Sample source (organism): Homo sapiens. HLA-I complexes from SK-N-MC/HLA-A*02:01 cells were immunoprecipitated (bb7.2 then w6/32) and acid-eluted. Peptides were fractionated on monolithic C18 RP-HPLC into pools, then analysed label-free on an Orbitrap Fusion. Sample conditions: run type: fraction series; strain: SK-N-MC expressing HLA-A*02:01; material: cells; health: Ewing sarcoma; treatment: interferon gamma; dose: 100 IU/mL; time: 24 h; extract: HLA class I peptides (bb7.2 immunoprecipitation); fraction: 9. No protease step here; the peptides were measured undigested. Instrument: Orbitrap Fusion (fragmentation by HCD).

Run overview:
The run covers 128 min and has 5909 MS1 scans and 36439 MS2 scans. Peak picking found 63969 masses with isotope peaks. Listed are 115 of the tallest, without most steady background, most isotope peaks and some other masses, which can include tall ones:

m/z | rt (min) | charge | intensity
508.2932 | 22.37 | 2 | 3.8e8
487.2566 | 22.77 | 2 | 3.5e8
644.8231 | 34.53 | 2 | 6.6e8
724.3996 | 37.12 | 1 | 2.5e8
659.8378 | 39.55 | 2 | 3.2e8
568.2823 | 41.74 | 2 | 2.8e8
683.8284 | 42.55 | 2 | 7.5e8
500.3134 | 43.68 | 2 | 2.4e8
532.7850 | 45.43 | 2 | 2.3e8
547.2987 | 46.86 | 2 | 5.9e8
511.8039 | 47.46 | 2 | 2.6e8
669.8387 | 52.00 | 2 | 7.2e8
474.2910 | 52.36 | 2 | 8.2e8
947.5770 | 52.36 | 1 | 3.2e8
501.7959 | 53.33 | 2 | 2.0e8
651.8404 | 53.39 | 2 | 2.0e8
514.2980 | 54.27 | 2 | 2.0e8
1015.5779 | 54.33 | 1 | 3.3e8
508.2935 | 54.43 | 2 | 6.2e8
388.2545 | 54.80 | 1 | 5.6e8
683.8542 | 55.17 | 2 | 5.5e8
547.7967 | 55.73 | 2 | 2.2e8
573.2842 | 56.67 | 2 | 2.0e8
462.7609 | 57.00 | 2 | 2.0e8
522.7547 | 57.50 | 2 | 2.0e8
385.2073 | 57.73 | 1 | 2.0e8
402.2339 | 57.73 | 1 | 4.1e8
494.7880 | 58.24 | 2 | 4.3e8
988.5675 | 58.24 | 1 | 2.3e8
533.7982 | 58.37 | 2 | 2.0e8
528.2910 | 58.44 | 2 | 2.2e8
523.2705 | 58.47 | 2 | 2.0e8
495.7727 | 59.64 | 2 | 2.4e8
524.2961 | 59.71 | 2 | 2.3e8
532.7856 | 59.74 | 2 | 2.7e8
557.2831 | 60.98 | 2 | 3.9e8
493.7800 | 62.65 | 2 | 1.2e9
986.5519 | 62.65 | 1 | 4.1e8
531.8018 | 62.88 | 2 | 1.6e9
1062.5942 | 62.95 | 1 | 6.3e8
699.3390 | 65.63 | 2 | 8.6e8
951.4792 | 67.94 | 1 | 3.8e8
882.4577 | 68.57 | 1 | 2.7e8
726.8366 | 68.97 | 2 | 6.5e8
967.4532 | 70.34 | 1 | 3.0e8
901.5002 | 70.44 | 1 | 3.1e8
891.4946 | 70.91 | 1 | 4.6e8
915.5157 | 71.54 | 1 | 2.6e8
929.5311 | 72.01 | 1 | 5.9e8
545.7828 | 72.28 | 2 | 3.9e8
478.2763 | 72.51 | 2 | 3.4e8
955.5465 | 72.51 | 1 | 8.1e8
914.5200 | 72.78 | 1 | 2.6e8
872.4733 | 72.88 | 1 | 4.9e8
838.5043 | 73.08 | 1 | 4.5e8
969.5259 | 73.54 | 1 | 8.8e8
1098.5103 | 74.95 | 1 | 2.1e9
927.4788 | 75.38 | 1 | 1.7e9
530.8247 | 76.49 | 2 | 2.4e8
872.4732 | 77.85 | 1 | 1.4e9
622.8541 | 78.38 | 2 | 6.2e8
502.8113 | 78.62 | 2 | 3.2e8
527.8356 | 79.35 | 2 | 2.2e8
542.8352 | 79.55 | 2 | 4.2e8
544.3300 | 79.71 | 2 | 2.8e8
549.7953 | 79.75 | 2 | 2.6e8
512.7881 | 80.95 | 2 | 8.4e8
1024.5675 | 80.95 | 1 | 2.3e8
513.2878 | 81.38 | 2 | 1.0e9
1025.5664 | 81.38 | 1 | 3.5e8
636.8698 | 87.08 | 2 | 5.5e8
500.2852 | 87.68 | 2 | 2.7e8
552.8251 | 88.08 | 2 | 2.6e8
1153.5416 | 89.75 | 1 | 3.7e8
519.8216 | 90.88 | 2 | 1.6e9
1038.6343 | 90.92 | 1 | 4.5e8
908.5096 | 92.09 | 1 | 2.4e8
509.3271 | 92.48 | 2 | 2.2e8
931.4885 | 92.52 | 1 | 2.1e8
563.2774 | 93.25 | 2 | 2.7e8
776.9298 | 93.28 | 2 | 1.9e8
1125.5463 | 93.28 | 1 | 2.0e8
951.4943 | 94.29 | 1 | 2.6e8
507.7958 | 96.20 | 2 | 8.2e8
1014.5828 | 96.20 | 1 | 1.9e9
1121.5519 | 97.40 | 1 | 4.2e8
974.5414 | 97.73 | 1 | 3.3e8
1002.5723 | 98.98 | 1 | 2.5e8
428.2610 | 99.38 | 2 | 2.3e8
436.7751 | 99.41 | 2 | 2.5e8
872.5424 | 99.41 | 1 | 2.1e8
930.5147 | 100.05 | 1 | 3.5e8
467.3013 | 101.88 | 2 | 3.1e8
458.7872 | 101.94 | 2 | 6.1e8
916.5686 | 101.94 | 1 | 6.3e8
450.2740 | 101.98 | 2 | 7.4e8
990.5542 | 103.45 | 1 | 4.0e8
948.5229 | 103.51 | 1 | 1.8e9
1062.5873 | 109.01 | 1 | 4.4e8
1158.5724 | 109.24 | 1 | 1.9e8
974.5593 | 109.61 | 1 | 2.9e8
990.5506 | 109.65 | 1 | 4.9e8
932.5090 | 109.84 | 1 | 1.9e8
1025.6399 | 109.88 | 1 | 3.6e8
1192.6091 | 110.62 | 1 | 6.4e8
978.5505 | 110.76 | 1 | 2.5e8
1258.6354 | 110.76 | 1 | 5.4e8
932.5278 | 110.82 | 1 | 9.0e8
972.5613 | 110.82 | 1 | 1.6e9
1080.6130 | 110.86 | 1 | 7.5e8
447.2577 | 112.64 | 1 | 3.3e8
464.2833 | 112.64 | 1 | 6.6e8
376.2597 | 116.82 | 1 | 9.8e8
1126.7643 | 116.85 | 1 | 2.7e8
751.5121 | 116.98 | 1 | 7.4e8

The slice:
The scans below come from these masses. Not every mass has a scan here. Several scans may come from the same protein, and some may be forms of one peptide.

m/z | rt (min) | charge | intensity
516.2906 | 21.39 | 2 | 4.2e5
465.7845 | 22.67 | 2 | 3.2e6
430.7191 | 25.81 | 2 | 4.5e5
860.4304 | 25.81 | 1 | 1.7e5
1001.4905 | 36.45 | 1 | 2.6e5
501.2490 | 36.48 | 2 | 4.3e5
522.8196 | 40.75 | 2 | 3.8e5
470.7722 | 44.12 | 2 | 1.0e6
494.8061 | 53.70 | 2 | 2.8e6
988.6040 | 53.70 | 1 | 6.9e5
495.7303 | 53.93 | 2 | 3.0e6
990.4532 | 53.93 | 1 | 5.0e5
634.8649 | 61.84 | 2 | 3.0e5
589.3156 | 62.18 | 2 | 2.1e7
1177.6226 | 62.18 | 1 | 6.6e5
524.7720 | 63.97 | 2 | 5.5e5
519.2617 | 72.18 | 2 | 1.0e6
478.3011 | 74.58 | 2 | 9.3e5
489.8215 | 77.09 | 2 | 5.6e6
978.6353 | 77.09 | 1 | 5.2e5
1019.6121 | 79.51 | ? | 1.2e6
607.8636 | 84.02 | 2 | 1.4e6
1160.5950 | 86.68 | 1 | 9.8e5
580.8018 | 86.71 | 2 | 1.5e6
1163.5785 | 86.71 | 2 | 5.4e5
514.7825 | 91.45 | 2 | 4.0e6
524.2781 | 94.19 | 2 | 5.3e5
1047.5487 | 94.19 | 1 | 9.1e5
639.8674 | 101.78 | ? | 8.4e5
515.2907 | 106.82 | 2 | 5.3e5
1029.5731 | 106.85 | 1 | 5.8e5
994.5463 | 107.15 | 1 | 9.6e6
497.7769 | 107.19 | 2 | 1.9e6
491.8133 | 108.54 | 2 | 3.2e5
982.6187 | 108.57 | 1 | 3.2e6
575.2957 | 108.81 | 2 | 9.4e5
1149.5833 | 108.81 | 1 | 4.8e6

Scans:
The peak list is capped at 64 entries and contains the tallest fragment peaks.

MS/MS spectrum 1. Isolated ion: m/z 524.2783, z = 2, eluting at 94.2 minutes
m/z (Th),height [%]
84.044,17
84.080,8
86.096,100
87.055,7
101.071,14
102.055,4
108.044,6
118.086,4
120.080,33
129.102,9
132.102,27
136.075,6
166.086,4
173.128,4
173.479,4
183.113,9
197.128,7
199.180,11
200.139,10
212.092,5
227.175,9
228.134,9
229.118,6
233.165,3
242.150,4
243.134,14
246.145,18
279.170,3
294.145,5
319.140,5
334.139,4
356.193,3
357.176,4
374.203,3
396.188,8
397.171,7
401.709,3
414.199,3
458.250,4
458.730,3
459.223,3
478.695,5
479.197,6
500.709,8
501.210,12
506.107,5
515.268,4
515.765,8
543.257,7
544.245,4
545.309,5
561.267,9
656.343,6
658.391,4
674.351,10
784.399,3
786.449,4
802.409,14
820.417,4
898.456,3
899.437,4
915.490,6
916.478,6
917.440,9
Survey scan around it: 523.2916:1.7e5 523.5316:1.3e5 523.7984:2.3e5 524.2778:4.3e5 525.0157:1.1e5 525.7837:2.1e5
Leading candidate: QVADFLQNI
Confidence in the match: probable, 95%
Close rivals: -
Peaks accounted for: 84.04 Q-17 immonium | 86.10 L/I immonium | 87.06 N immonium | 101.07 a1 | 120.08 F immonium | 132.10 y1 | 200.14 a2 | 228.13 b2 | 229.12 y2-17 | 242.15 int(LQ) | 246.15 y2 | 334.14 int(ADF) | 356.19 y3-18 | 357.18 y3-17 | 374.20 y3 | 396.19 b4-18 | 397.17 b4-17 | 414.20 b4 | 515.27 p-18^2 | 515.77 p-17^2 | 543.26 b5-18 | 544.25 b5-17 | 561.27 b5 | 656.34 b6-18 | 674.35 b6 | 784.40 b7-18 | 802.41 b7 | 820.42 y7

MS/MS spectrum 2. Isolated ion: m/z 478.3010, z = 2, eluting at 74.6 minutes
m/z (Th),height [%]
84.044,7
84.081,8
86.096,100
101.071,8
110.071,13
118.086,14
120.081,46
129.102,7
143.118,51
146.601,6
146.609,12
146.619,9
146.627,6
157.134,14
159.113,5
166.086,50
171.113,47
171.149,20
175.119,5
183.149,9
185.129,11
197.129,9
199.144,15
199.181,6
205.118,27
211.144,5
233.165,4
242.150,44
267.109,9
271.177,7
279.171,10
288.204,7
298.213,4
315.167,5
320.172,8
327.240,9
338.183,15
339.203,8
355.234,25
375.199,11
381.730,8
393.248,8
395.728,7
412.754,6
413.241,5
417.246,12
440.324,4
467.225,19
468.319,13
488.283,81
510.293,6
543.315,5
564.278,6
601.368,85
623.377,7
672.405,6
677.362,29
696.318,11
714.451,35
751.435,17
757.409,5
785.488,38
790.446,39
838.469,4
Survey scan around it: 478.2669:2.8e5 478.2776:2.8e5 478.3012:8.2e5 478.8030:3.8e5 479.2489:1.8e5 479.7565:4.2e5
Leading candidate: GLALIAERL
Confidence in the match: secure, 98%
Close rivals: -
Peaks accounted for: 84.04 E-18 immonium | 86.10 L/I immonium | 143.12 a2 | 157.13 int(LA-28) | 171.11 b2 | 185.13 int(LA) | 242.15 b3 | 271.18 y2-17 | 288.20 y2 | 327.24 a4 | 355.23 b4 | 393.25 y7^2 | 412.75 b8^2 | 417.25 y3 | 440.32 a5 | 468.32 b5 | 488.28 y4 | 601.37 y5 | 714.45 y6 | 785.49 y7
Likely co-fragmented peptide: VVVDPIQSV/2 at m/z 478.28, with 118.09 y1 | 199.14 b2 | 205.12 y2 | 298.21 b3 | 413.24 b4 | 510.29 b5 | 543.32 y5 | 623.38 b6 | 751.44 b7 | 757.41 y7 | 838.47 b8

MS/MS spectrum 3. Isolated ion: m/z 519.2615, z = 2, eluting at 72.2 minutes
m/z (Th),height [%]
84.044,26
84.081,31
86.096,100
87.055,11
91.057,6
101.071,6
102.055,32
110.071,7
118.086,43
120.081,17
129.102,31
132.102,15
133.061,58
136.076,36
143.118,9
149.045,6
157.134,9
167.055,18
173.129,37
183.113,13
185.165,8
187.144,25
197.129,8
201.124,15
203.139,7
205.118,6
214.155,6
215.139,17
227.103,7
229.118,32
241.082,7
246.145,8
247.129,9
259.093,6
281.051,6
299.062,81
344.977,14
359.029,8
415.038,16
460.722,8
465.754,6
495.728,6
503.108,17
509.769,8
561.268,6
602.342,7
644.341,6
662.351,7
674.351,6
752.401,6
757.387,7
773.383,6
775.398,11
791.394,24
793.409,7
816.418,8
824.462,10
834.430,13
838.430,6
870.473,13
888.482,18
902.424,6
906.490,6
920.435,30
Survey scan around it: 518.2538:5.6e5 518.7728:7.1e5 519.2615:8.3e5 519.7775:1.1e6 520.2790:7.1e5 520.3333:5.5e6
Leading candidate: QLYGSLEEV
Confidence in the match: favoured, 80%
Close rivals: FAVVGSTEEV, outside chance, 5%
More than one sequence is compatible with the scan.
Fragments explained for the first candidate: 84.04 E-18 immonium | 86.10 L/I immonium | 101.07 a1 | 102.06 E immonium | 118.09 y1 | 136.08 Y immonium | 214.16 a2 | 229.12 y2-18 | 247.13 y2 | 644.34 b6-18 | 662.35 b6 | 773.38 b7-18 | 791.39 b7 | 902.42 b8-18 | 920.44 b8

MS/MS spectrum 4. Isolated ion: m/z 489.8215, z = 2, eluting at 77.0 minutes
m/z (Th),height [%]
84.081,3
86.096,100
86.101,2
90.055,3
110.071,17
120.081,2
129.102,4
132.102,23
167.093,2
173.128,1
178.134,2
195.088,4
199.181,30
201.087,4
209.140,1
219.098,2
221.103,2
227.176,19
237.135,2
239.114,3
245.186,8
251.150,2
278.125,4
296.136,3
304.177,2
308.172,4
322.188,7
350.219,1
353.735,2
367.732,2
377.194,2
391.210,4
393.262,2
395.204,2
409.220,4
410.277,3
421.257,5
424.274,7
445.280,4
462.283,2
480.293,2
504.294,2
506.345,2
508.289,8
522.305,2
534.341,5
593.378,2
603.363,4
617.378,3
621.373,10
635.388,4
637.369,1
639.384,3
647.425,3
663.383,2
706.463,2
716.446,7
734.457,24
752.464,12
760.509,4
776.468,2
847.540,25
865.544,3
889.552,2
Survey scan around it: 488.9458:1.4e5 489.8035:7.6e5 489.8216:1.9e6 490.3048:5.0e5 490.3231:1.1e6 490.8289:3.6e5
Leading candidate: ILLGHTVII
Confidence in the match: secure, 99%
Close rivals: -
Peaks accounted for: 86.10 L/I immonium | 110.07 H immonium | 132.10 y1 | 167.09 int(GH-28) | 195.09 int(GH) | 199.18 a2 | 221.10 int(HT-18) | 227.18 b2 | 239.11 int(HT) | 245.19 y2 | 278.13 int(GHT-18) | 296.14 int(GHT) | 308.17 int(LGH) | 367.73 b7^2 | 395.20 int(GHTV) | 409.22 int(LGHT) | 421.26 int(LLGH) | 424.27 b8^2 | 506.35 a5 | 534.34 b5 | 617.38 b6-18 | 621.37 y6-18 | 635.39 b6 | 639.38 y6 | 706.46 a7 | 716.45 b7-18 | 734.46 b7 | 752.46 y7 | 847.54 b8 | 865.54 y8

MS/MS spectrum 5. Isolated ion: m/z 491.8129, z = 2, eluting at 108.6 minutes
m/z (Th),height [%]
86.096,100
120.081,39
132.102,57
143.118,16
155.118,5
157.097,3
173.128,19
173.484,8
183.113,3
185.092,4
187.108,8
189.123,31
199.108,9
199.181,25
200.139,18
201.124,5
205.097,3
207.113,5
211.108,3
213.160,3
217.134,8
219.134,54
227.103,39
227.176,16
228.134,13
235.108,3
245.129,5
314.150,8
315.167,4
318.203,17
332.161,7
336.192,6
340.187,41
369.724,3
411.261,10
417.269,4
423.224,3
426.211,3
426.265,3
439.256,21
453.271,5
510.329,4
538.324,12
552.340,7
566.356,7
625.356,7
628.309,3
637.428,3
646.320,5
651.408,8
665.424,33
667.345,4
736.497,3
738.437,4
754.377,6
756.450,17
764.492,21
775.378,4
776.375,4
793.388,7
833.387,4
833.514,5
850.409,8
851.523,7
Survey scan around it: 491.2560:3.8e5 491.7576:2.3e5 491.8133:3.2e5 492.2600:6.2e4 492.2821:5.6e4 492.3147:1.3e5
Leading candidate: LLPELVVSI
Confidence in the match: secure, 99%
Close rivals: -
Peaks accounted for: 86.10 L/I immonium | 132.10 y1 | 187.11 int(VS) | 199.11 int(PE-28) | 199.18 a2 | 201.12 y2-18 | 213.16 int(LV) | 219.13 y2 | 227.10 int(PE) | 227.18 b2 | 318.20 y3 | 340.19 int(LPE) | 417.27 y4 | 439.26 int(PELV) | 453.27 b4 | 538.32 int(PELVV) | 566.36 b5 | 625.36 int(PELVVS) | 637.43 a6 | 665.42 b6 | 736.50 a7 | 738.44 y7-18 | 756.45 y7 | 764.49 b7 | 833.51 b8-18 | 851.52 b8
Likely co-fragmented peptide: NISPFSFGL/2 at m/z 491.26, with 189.12 y2 | 228.13 b2 | 315.17 b3 | 336.19 y3 | 423.22 y4 | 646.32 b6 | 667.35 y6 | 754.38 y7 | 793.39 b7 | 850.41 b8

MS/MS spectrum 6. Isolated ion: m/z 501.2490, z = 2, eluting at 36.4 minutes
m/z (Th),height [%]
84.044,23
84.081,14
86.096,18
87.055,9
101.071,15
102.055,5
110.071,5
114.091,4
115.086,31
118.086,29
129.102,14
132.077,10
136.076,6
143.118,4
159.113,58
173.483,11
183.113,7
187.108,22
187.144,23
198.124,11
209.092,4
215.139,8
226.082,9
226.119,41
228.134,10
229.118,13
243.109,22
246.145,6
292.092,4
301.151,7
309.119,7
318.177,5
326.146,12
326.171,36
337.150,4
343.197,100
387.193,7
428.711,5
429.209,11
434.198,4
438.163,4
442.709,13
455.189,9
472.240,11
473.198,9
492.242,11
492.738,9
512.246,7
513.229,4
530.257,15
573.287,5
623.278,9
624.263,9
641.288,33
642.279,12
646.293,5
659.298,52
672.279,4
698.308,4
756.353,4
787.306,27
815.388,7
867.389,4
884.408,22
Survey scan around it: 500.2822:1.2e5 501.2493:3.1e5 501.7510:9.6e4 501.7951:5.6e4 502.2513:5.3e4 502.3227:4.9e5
Leading candidate: SVNQTEPQV
Confidence in the match: secure, 99%
Close rivals: -
Peaks accounted for: 84.04 E-18 immonium | 87.06 N immonium | 101.07 Q immonium | 102.06 E immonium | 118.09 y1 | 159.11 a2 | 187.11 b2 | 198.12 int(PQ-28) | 226.12 int(PQ) | 228.13 y2-18 | 229.12 y2-17 | 243.11 int(NQ) | 246.15 y2 | 301.15 b3 | 326.17 y3-17 | 343.20 y3 | 429.21 b4 | 472.24 y4 | 473.20 int(NQTE) | 492.24 p-18^2 | 492.74 p-17^2 | 512.25 b5-18 | 513.23 b5-17 | 530.26 b5 | 573.29 y5 | 641.29 b6-18 | 642.28 b6-17 | 659.30 b6 | 756.35 b7 | 815.39 y7 | 867.39 b8-17 | 884.41 b8

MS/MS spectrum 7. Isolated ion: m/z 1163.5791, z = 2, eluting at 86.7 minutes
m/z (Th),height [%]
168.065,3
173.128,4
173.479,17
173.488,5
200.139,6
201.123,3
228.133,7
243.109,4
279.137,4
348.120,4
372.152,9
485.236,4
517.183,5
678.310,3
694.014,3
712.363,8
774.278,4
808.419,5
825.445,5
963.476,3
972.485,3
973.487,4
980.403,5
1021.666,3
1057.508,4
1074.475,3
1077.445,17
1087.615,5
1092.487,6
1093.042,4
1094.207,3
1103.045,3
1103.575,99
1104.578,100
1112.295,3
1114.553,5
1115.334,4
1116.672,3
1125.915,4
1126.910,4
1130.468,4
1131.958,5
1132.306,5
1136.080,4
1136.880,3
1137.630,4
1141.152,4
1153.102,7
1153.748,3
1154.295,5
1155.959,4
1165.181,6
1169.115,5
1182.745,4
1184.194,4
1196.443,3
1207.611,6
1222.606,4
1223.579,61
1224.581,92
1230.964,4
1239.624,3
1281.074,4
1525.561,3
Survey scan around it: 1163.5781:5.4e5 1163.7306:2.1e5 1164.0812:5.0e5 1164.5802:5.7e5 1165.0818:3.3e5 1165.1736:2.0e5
Leading candidate: not identified

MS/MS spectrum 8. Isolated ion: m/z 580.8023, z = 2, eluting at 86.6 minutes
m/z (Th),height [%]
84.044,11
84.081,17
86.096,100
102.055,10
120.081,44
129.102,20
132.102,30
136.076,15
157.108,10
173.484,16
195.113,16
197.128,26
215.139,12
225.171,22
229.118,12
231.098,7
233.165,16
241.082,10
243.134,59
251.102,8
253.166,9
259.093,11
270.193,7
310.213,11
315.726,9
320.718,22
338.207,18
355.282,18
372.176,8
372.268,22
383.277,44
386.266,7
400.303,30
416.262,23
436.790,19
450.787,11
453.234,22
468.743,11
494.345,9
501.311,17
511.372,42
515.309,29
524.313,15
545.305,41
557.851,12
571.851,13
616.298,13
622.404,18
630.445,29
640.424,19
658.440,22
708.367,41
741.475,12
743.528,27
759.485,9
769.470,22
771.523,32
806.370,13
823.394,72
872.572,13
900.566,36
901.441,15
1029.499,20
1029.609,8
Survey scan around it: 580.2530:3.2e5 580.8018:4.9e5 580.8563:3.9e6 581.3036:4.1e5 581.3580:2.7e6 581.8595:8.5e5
Leading candidate: [-17.0265]-QLIDYERQL
Confidence in the match: secure, 99%
Close rivals: -
Peaks accounted for: 84.04 a1 | 86.10 L/I immonium | 102.06 E immonium | 132.10 y1 | 136.08 Y immonium | 197.13 a2 | 243.13 y2-17 | 310.21 a3 | 338.21 b3 | 416.26 y3 | 453.23 b4 | 468.74 y7^2 | 545.31 y4 | 616.30 b5 | 708.37 y5 | 806.37 y6-17 | 823.39 y6 | 901.44 b7 | 1029.50 b8

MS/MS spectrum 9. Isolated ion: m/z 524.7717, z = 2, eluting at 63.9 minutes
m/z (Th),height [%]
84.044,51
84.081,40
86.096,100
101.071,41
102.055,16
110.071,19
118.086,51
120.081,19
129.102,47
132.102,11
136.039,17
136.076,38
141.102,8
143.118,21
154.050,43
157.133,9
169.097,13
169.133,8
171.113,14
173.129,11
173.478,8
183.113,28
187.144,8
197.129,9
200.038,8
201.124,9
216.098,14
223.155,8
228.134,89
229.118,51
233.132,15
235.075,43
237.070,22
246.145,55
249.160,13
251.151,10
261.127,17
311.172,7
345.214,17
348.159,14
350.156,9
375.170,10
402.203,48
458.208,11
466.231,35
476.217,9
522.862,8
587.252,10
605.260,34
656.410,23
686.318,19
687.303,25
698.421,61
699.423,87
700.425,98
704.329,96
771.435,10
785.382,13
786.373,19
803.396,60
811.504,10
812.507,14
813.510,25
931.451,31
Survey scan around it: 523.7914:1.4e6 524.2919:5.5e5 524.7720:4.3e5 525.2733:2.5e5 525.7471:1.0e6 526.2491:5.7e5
Leading candidate: M[+15.9949]LNTEVVQV
Confidence in the match: secure, 99%
Close rivals: -
Peaks accounted for: 84.04 E-18 immonium | 86.10 L/I immonium | 101.07 Q immonium | 102.06 E immonium | 118.09 y1 | 197.13 b2-64 | 228.13 y2-18 | 229.12 y2-17 | 233.13 a2 | 246.15 y2 | 261.13 b2 | 311.17 b3-64 | 345.21 y3 | 375.17 b3 | 458.21 b4-18 | 476.22 b4 | 587.25 b5-18 | 605.26 b5 | 686.32 b6-18 | 687.30 b6-17 | 704.33 b6 | 785.38 b7-18 | 786.37 b7-17 | 803.40 b7 | 931.45 b8

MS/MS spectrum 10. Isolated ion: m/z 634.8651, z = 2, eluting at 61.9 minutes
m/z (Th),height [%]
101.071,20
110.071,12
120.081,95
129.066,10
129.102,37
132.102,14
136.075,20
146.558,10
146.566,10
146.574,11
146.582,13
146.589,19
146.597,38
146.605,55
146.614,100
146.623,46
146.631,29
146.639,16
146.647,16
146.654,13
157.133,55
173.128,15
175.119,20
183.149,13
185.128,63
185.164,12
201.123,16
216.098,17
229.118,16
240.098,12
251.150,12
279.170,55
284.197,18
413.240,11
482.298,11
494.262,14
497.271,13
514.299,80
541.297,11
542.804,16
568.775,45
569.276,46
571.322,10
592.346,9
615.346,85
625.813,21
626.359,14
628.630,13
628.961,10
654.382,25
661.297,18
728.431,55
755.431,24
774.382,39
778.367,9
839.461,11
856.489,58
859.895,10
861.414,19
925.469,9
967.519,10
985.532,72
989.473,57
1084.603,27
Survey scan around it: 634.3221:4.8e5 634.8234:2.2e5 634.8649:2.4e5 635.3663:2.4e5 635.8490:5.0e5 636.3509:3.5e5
Leading candidate: ALVEQLTPIER
Confidence in the match: secure, 99%
Close rivals: -
Peaks accounted for: 101.07 Q immonium | 157.13 a2 | 175.12 y1 | 185.13 b2 | 284.20 b3 | 413.24 b4 | 497.27 y4-17 | 514.30 y4 | 541.30 b5 | 542.80 y9^2 | 615.35 y5 | 654.38 b6 | 728.43 y6 | 755.43 b7 | 839.46 y7-17 | 856.49 y7 | 967.52 y8-18 | 985.53 y8 | 1084.60 y9
Likely co-fragmented peptide: KQM[+15.9949]EQISQFL/2 at m/z 634.32, with 132.10 y1 | 279.17 y2 | 494.26 y4 | 661.30 b5 | 774.38 b6 | 861.41 b7 | 989.47 b8

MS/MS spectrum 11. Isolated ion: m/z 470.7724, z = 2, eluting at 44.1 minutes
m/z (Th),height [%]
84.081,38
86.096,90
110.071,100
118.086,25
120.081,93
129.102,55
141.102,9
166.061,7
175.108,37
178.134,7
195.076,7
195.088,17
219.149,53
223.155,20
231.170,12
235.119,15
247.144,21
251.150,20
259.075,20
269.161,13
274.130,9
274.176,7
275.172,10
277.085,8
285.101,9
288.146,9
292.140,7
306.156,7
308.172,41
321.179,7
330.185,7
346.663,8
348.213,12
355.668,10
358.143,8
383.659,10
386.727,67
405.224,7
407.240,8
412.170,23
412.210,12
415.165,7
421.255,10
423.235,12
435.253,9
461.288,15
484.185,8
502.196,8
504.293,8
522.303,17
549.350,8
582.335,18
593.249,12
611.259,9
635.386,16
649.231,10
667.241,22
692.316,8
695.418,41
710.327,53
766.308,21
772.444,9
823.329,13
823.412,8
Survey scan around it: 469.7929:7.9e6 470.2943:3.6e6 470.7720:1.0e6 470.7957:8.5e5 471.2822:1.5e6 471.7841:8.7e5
Leading candidate: APHLVGPHL
Confidence in the match: secure, 99%
Close rivals: -
Peaks accounted for: 86.10 L/I immonium | 110.07 H immonium | 141.10 a2 | 251.15 y2-18 | 269.16 y2 | 288.15 b3-18 | 292.14 int(GPH) | 306.16 b3 | 386.73 y7^2 | 405.22 b8^2 | 407.24 int(HLVG) | 423.24 y4 | 435.25 y8^2 | 504.29 int(PHLVG) | 522.30 y5 | 635.39 y6 | 772.44 y7

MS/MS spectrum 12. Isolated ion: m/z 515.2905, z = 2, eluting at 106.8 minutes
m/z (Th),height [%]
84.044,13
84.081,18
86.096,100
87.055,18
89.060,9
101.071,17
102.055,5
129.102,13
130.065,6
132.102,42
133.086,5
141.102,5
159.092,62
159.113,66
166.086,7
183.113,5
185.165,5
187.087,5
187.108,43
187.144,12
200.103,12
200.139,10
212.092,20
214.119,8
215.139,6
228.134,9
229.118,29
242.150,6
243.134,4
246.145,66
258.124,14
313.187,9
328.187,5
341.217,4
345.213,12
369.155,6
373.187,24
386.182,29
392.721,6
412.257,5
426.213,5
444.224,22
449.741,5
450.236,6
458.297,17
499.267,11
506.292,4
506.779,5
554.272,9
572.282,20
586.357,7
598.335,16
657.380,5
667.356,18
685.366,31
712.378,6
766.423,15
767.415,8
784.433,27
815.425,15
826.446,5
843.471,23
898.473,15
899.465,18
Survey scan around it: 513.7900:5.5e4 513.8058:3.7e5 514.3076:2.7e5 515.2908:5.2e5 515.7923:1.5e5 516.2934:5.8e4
Leading candidate: SVWAQLVNL
Confidence in the match: secure, 99%
Close rivals: -
Peaks accounted for: 84.04 Q-17 immonium | 86.10 L/I immonium | 87.06 N immonium | 101.07 Q immonium | 132.10 y1 | 159.09 W immonium | 159.11 a2 | 187.11 b2 | 200.10 int(AQ) | 214.12 int(VN) | 228.13 y2-18 | 229.12 y2-17 | 242.15 int(QL) | 246.15 y2 | 258.12 int(WA) | 313.19 int(AQL) | 328.19 y3-17 | 341.22 int(QLV) | 345.21 y3 | 373.19 b3 | 386.18 int(WAQ) | 412.26 int(AQLV) | 426.21 b4-18 | 444.22 b4 | 458.30 y4 | 499.27 int(WAQL) | 506.78 p-17^2 | 554.27 b5-18 | 572.28 b5 | 586.36 y5 | 667.36 b6-18 | 685.37 b6 | 766.42 b7-18 | 767.42 b7-17 | 784.43 b7 | 826.45 y7-17 | 843.47 y7 | 898.47 b8

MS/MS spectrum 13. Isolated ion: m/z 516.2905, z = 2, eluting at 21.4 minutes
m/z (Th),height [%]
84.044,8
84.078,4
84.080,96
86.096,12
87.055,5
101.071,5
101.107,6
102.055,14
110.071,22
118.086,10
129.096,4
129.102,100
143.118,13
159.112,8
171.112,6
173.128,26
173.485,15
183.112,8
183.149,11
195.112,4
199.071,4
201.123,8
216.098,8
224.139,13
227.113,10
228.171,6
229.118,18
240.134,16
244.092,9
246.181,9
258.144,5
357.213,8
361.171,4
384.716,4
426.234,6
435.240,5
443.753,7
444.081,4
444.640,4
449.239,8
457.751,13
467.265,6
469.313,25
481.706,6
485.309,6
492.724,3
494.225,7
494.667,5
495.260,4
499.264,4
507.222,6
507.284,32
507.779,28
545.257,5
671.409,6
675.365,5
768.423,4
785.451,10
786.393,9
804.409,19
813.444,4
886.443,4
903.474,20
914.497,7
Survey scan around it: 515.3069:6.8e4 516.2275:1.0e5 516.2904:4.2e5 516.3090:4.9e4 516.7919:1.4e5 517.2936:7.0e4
Leading candidate: KVEKSVNEV
Confidence in the match: secure, 99%
Close rivals: -
Peaks accounted for: 84.04 E-18 immonium | 84.08 K-17 immonium | 87.06 N immonium | 101.11 a1 | 102.06 E immonium | 118.09 y1 | 228.17 b2 | 229.12 y2-18 | 357.21 b3 | 361.17 y3 | 384.72 b7-17^2 | 449.24 b8-17^2 | 457.75 b8^2 | 485.31 b4 | 507.28 p-18^2 | 507.78 p-17^2 | 671.41 b6 | 675.37 y6 | 768.42 b7-17 | 785.45 b7 | 786.39 y7-18 | 804.41 y7 | 886.44 y8-17 | 903.47 y8 | 914.50 b8

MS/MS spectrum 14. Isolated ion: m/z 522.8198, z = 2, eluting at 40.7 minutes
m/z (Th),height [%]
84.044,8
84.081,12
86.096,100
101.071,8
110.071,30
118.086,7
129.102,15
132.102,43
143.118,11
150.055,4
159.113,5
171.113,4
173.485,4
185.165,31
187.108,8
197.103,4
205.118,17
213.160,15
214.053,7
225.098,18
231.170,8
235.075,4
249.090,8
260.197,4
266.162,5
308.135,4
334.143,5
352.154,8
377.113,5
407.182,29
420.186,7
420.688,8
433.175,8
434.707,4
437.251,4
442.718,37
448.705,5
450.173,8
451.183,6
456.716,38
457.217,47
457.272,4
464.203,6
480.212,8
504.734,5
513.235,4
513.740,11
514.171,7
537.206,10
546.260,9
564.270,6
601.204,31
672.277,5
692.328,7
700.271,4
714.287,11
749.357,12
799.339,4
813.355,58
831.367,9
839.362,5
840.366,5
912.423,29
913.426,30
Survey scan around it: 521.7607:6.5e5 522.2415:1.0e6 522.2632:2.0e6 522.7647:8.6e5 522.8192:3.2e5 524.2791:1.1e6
Leading candidate: GLLQHVHKI
Confidence in the match: uncertain, 40%
Close rivals: another sequence or form, uncertain, 60%
Peaks accounted for: 84.04 Q-17 immonium | 84.08 K-17 immonium | 86.10 L/I immonium | 101.07 Q immonium | 110.07 H immonium | 132.10 y1 | 143.12 a2 | 171.11 b2 | 260.20 y2 | 457.27 b8^2

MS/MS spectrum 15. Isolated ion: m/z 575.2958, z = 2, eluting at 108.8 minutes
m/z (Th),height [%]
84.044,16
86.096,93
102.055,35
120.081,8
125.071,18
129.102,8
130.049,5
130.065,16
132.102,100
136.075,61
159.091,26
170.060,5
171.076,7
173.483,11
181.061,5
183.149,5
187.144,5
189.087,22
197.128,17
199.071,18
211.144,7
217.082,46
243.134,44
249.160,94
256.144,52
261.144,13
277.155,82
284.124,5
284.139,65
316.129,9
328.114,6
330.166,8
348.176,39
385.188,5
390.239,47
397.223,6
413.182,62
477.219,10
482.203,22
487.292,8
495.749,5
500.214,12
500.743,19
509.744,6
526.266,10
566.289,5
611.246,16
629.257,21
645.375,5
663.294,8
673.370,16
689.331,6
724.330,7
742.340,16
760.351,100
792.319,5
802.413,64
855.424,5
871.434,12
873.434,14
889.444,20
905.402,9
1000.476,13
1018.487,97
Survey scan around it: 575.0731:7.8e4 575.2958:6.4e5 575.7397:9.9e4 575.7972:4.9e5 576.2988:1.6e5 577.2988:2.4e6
Leading candidate: YILPWESEL
Confidence in the match: secure, 99%
Close rivals: -
Peaks accounted for: 84.04 E-18 immonium | 86.10 L/I immonium | 102.06 E immonium | 132.10 y1 | 136.08 Y immonium | 159.09 W immonium | 183.15 int(LP-28) | 189.09 int(ES-28) | 199.07 int(ES-18) | 211.14 int(LP) | 217.08 int(ES) | 243.13 y2-18 | 249.16 a2 | 256.14 int(PW-28) | 261.14 y2 | 277.16 b2 | 284.14 int(PW) | 316.13 int(WE) | 330.17 y3-18 | 348.18 y3 | 390.24 b3 | 397.22 int(LPW) | 413.18 int(PWE) | 477.22 y4 | 487.29 b4 | 500.21 int(PWES) | 526.27 int(LPWE) | 566.29 p-18^2 | 629.26 int(PWESE) | 645.38 a5 | 663.29 y5 | 673.37 b5 | 742.34 y6-18 | 760.35 y6 | 802.41 b6 | 855.42 y7-18 | 871.43 b7-18 | 873.43 y7 | 889.44 b7 | 1000.48 b8-18 | 1018.49 b8

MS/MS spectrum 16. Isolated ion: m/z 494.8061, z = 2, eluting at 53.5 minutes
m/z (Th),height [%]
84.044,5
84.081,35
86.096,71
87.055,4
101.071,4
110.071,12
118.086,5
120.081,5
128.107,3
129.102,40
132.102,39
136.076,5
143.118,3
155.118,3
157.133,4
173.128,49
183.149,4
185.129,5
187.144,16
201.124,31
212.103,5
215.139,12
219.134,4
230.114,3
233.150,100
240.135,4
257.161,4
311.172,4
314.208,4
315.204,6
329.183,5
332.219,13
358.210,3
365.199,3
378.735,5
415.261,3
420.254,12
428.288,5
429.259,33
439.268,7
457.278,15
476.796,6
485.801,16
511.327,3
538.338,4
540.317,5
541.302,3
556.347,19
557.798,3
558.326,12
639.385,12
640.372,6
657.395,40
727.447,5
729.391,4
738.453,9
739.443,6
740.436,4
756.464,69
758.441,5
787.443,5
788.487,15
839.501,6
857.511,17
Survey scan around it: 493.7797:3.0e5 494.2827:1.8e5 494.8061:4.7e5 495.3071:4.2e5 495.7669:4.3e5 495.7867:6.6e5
Leading candidate: SLKQTVVTL
Confidence in the match: secure, 99%
Close rivals: -
Peaks accounted for: 84.04 Q-17 immonium | 84.08 K-17 immonium | 86.10 L/I immonium | 101.07 Q immonium | 132.10 y1 | 173.13 a2 | 201.12 b2 | 212.10 int(QT-18) | 215.14 y2-18 | 230.11 int(QT) | 233.15 y2 | 257.16 int(KQ) | 311.17 int(QTV-18) | 314.21 y3-18 | 329.18 int(QTV) | 332.22 y3 | 358.21 int(KQT) | 378.74 b7^2 | 420.25 b8-18^2 | 429.26 b8^2 | 439.27 b4-18 | 457.28 b4 | 485.80 p-18^2 | 540.32 b5-18 | 541.30 b5-17 | 558.33 b5 | 639.39 b6-18 | 640.37 b6-17 | 657.40 b6 | 738.45 b7-18 | 739.44 b7-17 | 756.46 b7 | 788.49 y7 | 839.50 b8-18 | 857.51 b8

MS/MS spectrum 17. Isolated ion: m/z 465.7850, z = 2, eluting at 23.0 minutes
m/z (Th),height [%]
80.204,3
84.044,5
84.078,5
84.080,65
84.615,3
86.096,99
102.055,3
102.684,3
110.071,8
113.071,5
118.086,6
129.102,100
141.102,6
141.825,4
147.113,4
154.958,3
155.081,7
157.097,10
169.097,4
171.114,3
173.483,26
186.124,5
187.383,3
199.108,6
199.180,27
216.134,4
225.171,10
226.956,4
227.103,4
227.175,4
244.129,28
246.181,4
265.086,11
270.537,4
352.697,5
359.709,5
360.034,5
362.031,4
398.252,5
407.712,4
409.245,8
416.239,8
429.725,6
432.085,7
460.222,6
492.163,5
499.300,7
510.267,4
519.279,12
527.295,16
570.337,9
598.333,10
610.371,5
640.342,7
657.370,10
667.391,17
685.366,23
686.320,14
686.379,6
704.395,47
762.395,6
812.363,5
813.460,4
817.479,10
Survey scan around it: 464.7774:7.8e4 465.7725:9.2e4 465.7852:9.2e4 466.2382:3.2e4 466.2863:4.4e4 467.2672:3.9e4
Leading candidate: unassigned

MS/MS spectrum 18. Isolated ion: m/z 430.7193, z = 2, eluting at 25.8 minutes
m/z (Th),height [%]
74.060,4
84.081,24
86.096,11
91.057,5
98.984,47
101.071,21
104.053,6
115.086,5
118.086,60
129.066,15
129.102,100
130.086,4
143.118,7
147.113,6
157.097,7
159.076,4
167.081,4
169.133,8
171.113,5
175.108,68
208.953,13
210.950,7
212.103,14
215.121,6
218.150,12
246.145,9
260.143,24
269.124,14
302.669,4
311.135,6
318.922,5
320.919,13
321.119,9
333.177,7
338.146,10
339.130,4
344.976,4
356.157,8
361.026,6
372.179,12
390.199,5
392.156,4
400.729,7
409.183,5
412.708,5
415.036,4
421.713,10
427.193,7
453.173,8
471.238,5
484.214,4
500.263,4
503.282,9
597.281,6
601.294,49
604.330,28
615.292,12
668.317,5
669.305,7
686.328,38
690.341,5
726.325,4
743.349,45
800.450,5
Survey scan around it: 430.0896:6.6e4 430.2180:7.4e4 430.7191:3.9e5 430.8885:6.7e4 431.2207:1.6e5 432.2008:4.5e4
Leading candidate: KMPNGSAGV
Confidence in the match: secure, 99%
Close rivals: -
Peaks accounted for: 84.08 K-17 immonium | 101.07 int(AG-28) | 104.05 M immonium | 118.09 y1 | 129.07 int(AG) | 157.10 y2-18 | 159.08 int(SA) | 175.11 y2 | 212.10 int(PN) | 246.15 y3 | 260.14 b2 | 269.12 int(PNG) | 333.18 y4 | 356.16 int(PNGS) | 372.18 b8^2 | 390.20 y5 | 421.71 p-18^2 | 427.19 int(PNGSA) | 471.24 b4 | 484.21 int(PNGSAG) | 597.28 b6-18 | 601.29 y7 | 615.29 b6 | 668.32 b7-18 | 669.31 b7-17 | 686.33 b7 | 726.33 b8-17 | 743.35 b8

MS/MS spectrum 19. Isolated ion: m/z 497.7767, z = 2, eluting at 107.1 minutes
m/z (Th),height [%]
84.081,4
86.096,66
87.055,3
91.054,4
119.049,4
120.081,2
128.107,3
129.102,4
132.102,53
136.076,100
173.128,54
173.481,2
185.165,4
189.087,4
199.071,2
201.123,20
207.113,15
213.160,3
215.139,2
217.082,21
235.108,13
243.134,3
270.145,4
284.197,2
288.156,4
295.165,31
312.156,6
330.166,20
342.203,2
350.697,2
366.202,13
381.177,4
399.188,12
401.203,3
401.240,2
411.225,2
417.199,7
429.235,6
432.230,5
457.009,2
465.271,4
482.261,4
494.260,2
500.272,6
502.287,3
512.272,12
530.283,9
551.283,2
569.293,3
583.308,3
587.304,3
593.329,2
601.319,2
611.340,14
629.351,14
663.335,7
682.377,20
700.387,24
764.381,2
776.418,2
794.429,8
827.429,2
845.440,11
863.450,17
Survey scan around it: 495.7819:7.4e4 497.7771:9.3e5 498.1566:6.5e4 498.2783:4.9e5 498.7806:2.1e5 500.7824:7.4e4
Leading candidate: SISELVAYL
Confidence in the match: secure, 99%
Close rivals: -
Peaks accounted for: 86.10 L/I immonium | 132.10 y1 | 136.08 Y immonium | 173.13 a2 | 185.17 int(LV-28) | 189.09 int(SE-28) | 199.07 int(SE-18) | 201.12 b2 | 207.11 int(AY-28) | 213.16 int(LV) | 215.14 int(EL-28) | 217.08 int(SE) | 235.11 int(AY) | 243.13 int(EL) | 270.15 b3-18 | 284.20 int(LVA) | 288.16 b3 | 295.17 y2 | 312.16 int(ISE-18) | 330.17 int(ISE) | 342.20 int(ELV) | 366.20 y3 | 399.19 b4-18 | 417.20 b4 | 429.24 int(SELV) | 465.27 y4 | 502.29 a5 | 512.27 b5-18 | 530.28 b5 | 611.34 b6-18 | 629.35 b6 | 682.38 b7-18 | 700.39 b7 | 776.42 y7-18 | 794.43 y7 | 845.44 b8-18 | 863.45 b8

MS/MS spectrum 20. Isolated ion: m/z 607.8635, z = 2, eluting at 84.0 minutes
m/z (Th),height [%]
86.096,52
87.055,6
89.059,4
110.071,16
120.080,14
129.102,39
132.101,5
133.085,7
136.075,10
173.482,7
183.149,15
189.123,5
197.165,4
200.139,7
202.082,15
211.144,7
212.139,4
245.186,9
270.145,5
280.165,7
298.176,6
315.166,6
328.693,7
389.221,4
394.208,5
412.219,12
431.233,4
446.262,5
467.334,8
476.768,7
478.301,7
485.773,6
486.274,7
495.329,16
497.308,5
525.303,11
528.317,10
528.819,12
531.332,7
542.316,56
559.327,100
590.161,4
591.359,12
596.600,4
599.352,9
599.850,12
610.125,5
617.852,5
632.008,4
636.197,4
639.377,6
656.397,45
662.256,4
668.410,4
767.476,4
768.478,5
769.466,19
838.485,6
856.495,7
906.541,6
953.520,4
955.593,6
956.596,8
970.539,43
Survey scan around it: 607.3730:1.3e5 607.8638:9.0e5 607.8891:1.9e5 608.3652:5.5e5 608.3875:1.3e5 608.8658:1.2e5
Leading candidate: KM[+15.9949]LGIPISNIL
Confidence in the match: secure, 99%
Close rivals: -
Peaks accounted for: 86.10 L/I immonium | 87.06 N immonium | 132.10 y1 | 183.15 int(IP-28) | 202.08 int(SN) | 211.14 int(IP) | 212.14 b2-64 | 245.19 y2 | 280.17 b5^2 | 298.18 int(PIS) | 315.17 int(ISN) | 328.69 b6^2 | 389.22 b3 | 412.22 int(PISN) | 431.23 int(M[+15.9949]LGI) | 446.26 y4 | 476.77 b9-18^2 | 485.77 b9^2 | 486.27 b9^2 13C | 495.33 b5-64 | 525.30 int(PISNI) | 531.33 a5 | 542.32 b10^2 | 559.33 b5 | 599.35 p-17^2 | 599.85 p-17^2 13C | 639.38 y6-17 | 656.40 y6 | 769.47 b7 | 838.49 b8-18 | 856.50 b8 | 906.54 b9-64 | 953.52 b9-17 | 970.54 b9

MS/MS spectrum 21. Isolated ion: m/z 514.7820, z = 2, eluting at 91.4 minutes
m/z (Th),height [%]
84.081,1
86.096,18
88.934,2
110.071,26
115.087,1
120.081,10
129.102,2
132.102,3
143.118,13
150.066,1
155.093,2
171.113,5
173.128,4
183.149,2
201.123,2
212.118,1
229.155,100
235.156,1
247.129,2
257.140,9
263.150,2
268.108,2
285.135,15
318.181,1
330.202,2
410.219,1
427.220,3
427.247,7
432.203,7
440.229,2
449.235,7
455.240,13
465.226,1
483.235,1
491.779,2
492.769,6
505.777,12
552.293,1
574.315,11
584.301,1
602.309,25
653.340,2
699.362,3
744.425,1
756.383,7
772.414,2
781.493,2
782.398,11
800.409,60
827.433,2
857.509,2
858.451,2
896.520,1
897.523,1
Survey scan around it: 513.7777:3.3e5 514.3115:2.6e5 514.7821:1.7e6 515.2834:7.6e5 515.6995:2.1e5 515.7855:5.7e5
Leading candidate: GLFHFPTPL
Confidence in the match: secure, 99%
Close rivals: -
Peaks accounted for: 86.10 L/I immonium | 110.07 H immonium | 120.08 F immonium | 132.10 y1 | 143.12 a2 | 171.11 b2 | 229.16 y2 | 257.14 int(FH-28) | 285.14 int(FH) | 318.18 b3 | 330.20 y3 | 427.25 a4 | 432.20 int(FHF) | 440.23 b8-18^2 | 449.24 b8^2 | 455.24 b4 | 483.24 int(HFPT) | 505.78 p-18^2 | 574.32 a5 | 584.30 b5-18 | 602.31 b5 | 699.36 b6 | 772.41 a7 | 782.40 b7-18 | 800.41 b7 | 858.45 y7

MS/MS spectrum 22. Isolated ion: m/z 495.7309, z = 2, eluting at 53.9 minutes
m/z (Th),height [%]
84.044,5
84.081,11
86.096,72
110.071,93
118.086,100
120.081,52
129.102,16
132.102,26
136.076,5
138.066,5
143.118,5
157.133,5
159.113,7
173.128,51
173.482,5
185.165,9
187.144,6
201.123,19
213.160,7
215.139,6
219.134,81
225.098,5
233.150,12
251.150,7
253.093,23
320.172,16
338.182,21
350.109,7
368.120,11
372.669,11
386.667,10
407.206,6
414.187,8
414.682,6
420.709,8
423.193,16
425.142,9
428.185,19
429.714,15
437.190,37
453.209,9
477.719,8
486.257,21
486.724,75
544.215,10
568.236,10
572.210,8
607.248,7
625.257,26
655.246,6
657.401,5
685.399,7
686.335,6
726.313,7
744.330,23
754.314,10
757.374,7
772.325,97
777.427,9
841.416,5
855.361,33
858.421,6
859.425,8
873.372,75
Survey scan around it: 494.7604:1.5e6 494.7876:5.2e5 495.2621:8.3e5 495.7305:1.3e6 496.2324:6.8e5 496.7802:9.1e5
Leading candidate: SLHDDGFTV
Confidence in the match: secure, 99%
Close rivals: -
Peaks accounted for: 86.10 L/I immonium | 110.07 H immonium | 118.09 y1 | 120.08 F immonium | 173.13 a2 | 201.12 b2 | 219.13 y2 | 225.10 int(HD-28) | 251.15 int(LH) | 253.09 int(HD) | 320.17 b3-18 | 338.18 b3 | 368.12 int(HDD) | 386.67 b7^2 | 425.14 int(HDDG) | 428.19 b8-18^2 | 437.19 b8^2 | 453.21 b4 | 486.72 p-18^2 | 568.24 b5 | 607.25 b6-18 | 625.26 b6 | 744.33 a7 | 754.31 b7-18 | 772.33 b7 | 855.36 b8-18 | 873.37 b8

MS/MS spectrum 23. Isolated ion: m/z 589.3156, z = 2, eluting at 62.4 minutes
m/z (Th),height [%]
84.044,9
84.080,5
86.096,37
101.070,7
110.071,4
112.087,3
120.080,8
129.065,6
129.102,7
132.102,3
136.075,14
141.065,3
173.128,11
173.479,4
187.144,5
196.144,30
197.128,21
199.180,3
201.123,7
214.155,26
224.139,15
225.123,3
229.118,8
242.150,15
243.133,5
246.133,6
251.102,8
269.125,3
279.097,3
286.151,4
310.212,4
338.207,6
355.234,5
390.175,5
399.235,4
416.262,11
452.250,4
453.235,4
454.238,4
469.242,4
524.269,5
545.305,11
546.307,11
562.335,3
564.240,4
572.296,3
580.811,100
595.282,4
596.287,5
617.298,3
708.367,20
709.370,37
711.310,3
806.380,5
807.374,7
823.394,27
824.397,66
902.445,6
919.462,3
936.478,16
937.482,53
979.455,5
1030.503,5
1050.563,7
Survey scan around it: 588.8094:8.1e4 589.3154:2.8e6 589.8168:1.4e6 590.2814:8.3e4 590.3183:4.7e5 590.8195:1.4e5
Compared with scan 8, the neutral mass is about 17.03 Da heavier. The peaks in common include scan 8's y1, y3, y4, y5 and y6. Moved by the same mass: that scan's b3 to 355.23.
Leading candidate: QLIDYERQL
Confidence in the match: secure, 99%
Close rivals: -
Peaks accounted for: 84.04 E-18 immonium | 86.10 L/I immonium | 101.07 a1 | 112.09 R-17 immonium | 132.10 y1 | 136.08 Y immonium | 201.12 int(ID-28) | 214.16 a2 | 224.14 b2-18 | 225.12 b2-17 | 229.12 int(ID) | 242.15 b2 | 243.13 y2-17 | 251.10 int(DY-28) | 279.10 int(DY) | 286.15 int(ER) | 338.21 b3-17 | 355.23 b3 | 399.24 y3-17 | 416.26 y3 | 452.25 b4-18 | 453.24 b4-17 | 545.31 y4 | 564.24 int(DYER) | 708.37 y5 | 823.39 y6 | 936.48 y7

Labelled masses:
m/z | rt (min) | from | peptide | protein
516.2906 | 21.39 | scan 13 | KVEKSVNEV | HSPH1
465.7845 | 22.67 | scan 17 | not assigned | -
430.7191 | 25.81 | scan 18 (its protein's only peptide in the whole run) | KMPNGSAGV | HSPA4L (rests on one peptide)
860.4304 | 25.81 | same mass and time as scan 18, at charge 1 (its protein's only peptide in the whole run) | KMPNGSAGV | HSPA4L (rests on one peptide)
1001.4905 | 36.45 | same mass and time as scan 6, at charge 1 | SVNQTEPQV | BIRC6
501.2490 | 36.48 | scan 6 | SVNQTEPQV | BIRC6
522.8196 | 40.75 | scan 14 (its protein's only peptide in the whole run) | GLLQHVHKI (only a guess) | PARD6B, if the peptide is right (rests on one peptide)
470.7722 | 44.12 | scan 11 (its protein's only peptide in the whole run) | APHLVGPHL | FAHD2B (or a close relative) (rests on one peptide)
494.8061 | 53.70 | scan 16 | SLKQTVVTL | HERC2
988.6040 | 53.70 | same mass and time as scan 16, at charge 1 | SLKQTVVTL | HERC2
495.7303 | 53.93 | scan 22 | SLHDDGFTV | BIRC6
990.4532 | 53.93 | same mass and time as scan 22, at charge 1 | SLHDDGFTV | BIRC6
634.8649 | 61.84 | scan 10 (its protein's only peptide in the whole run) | ALVEQLTPIER | SRCAP (rests on one peptide)
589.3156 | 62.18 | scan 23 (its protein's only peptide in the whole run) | QLIDYERQL | DUSP14 (rests on one peptide)
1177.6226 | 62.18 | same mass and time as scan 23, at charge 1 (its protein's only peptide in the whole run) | QLIDYERQL | DUSP14 (rests on one peptide)
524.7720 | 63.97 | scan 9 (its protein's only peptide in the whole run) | M[+15.9949]LNTEVVQV | NEK8 (rests on one peptide)
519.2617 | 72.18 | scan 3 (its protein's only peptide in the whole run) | QLYGSLEEV (uncertain) | ZNF574, if the peptide is right (rests on one peptide)
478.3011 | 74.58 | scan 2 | GLALIAERL | BIRC6
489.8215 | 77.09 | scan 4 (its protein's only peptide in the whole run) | ILLGHTVII | GPR146 (rests on one peptide)
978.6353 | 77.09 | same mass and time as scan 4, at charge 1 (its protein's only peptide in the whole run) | ILLGHTVII | GPR146 (rests on one peptide)
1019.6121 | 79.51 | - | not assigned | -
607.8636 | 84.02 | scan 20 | KM[+15.9949]LGIPISNIL | IFI44L
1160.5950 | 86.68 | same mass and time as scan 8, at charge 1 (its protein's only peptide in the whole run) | [-17.0265]-QLIDYERQL | DUSP14 (rests on one peptide)
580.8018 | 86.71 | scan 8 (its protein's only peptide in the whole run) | [-17.0265]-QLIDYERQL | DUSP14 (rests on one peptide)
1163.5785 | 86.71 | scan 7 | not assigned | -
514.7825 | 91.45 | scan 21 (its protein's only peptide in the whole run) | GLFHFPTPL | MTRFR (rests on one peptide)
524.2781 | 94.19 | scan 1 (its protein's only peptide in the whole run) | QVADFLQNI | ZWINT (rests on one peptide)
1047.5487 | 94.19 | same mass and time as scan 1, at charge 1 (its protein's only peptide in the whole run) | QVADFLQNI | ZWINT (rests on one peptide)
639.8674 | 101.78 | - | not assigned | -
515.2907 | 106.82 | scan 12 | SVWAQLVNL | HERC2 (or a close relative)
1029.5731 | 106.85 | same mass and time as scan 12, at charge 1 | SVWAQLVNL | HERC2 (or a close relative)
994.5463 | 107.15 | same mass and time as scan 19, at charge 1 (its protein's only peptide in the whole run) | SISELVAYL | KATNBL1 (rests on one peptide)
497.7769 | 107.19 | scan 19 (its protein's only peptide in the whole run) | SISELVAYL | KATNBL1 (rests on one peptide)
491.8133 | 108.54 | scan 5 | LLPELVVSI | HERC2
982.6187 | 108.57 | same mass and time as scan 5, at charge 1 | LLPELVVSI | HERC2
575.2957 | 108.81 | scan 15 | YILPWESEL | BIRC6
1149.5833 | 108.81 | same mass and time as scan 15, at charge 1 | YILPWESEL | BIRC6

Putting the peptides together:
- Scans 2, 6, 15 and 22: 4 peptides of Dual E2 ubiquitin-conjugating enzyme/E3 ubiquitin-protein ligase BIRC6 (BIRC6, Q9NR09). These scans cover residues 656-664, 1883-1891, 4079-4087 and 4265-4273 of its 4857 residues.
- Scans 5, 12 and 16: 3 peptides of E3 ubiquitin-protein ligase HERC2 (HERC2, O95714). These scans cover residues 864-872, 1133-1141 and 2281-2289 of its 4834 residues. 1 of the peptides could also come from a close relative.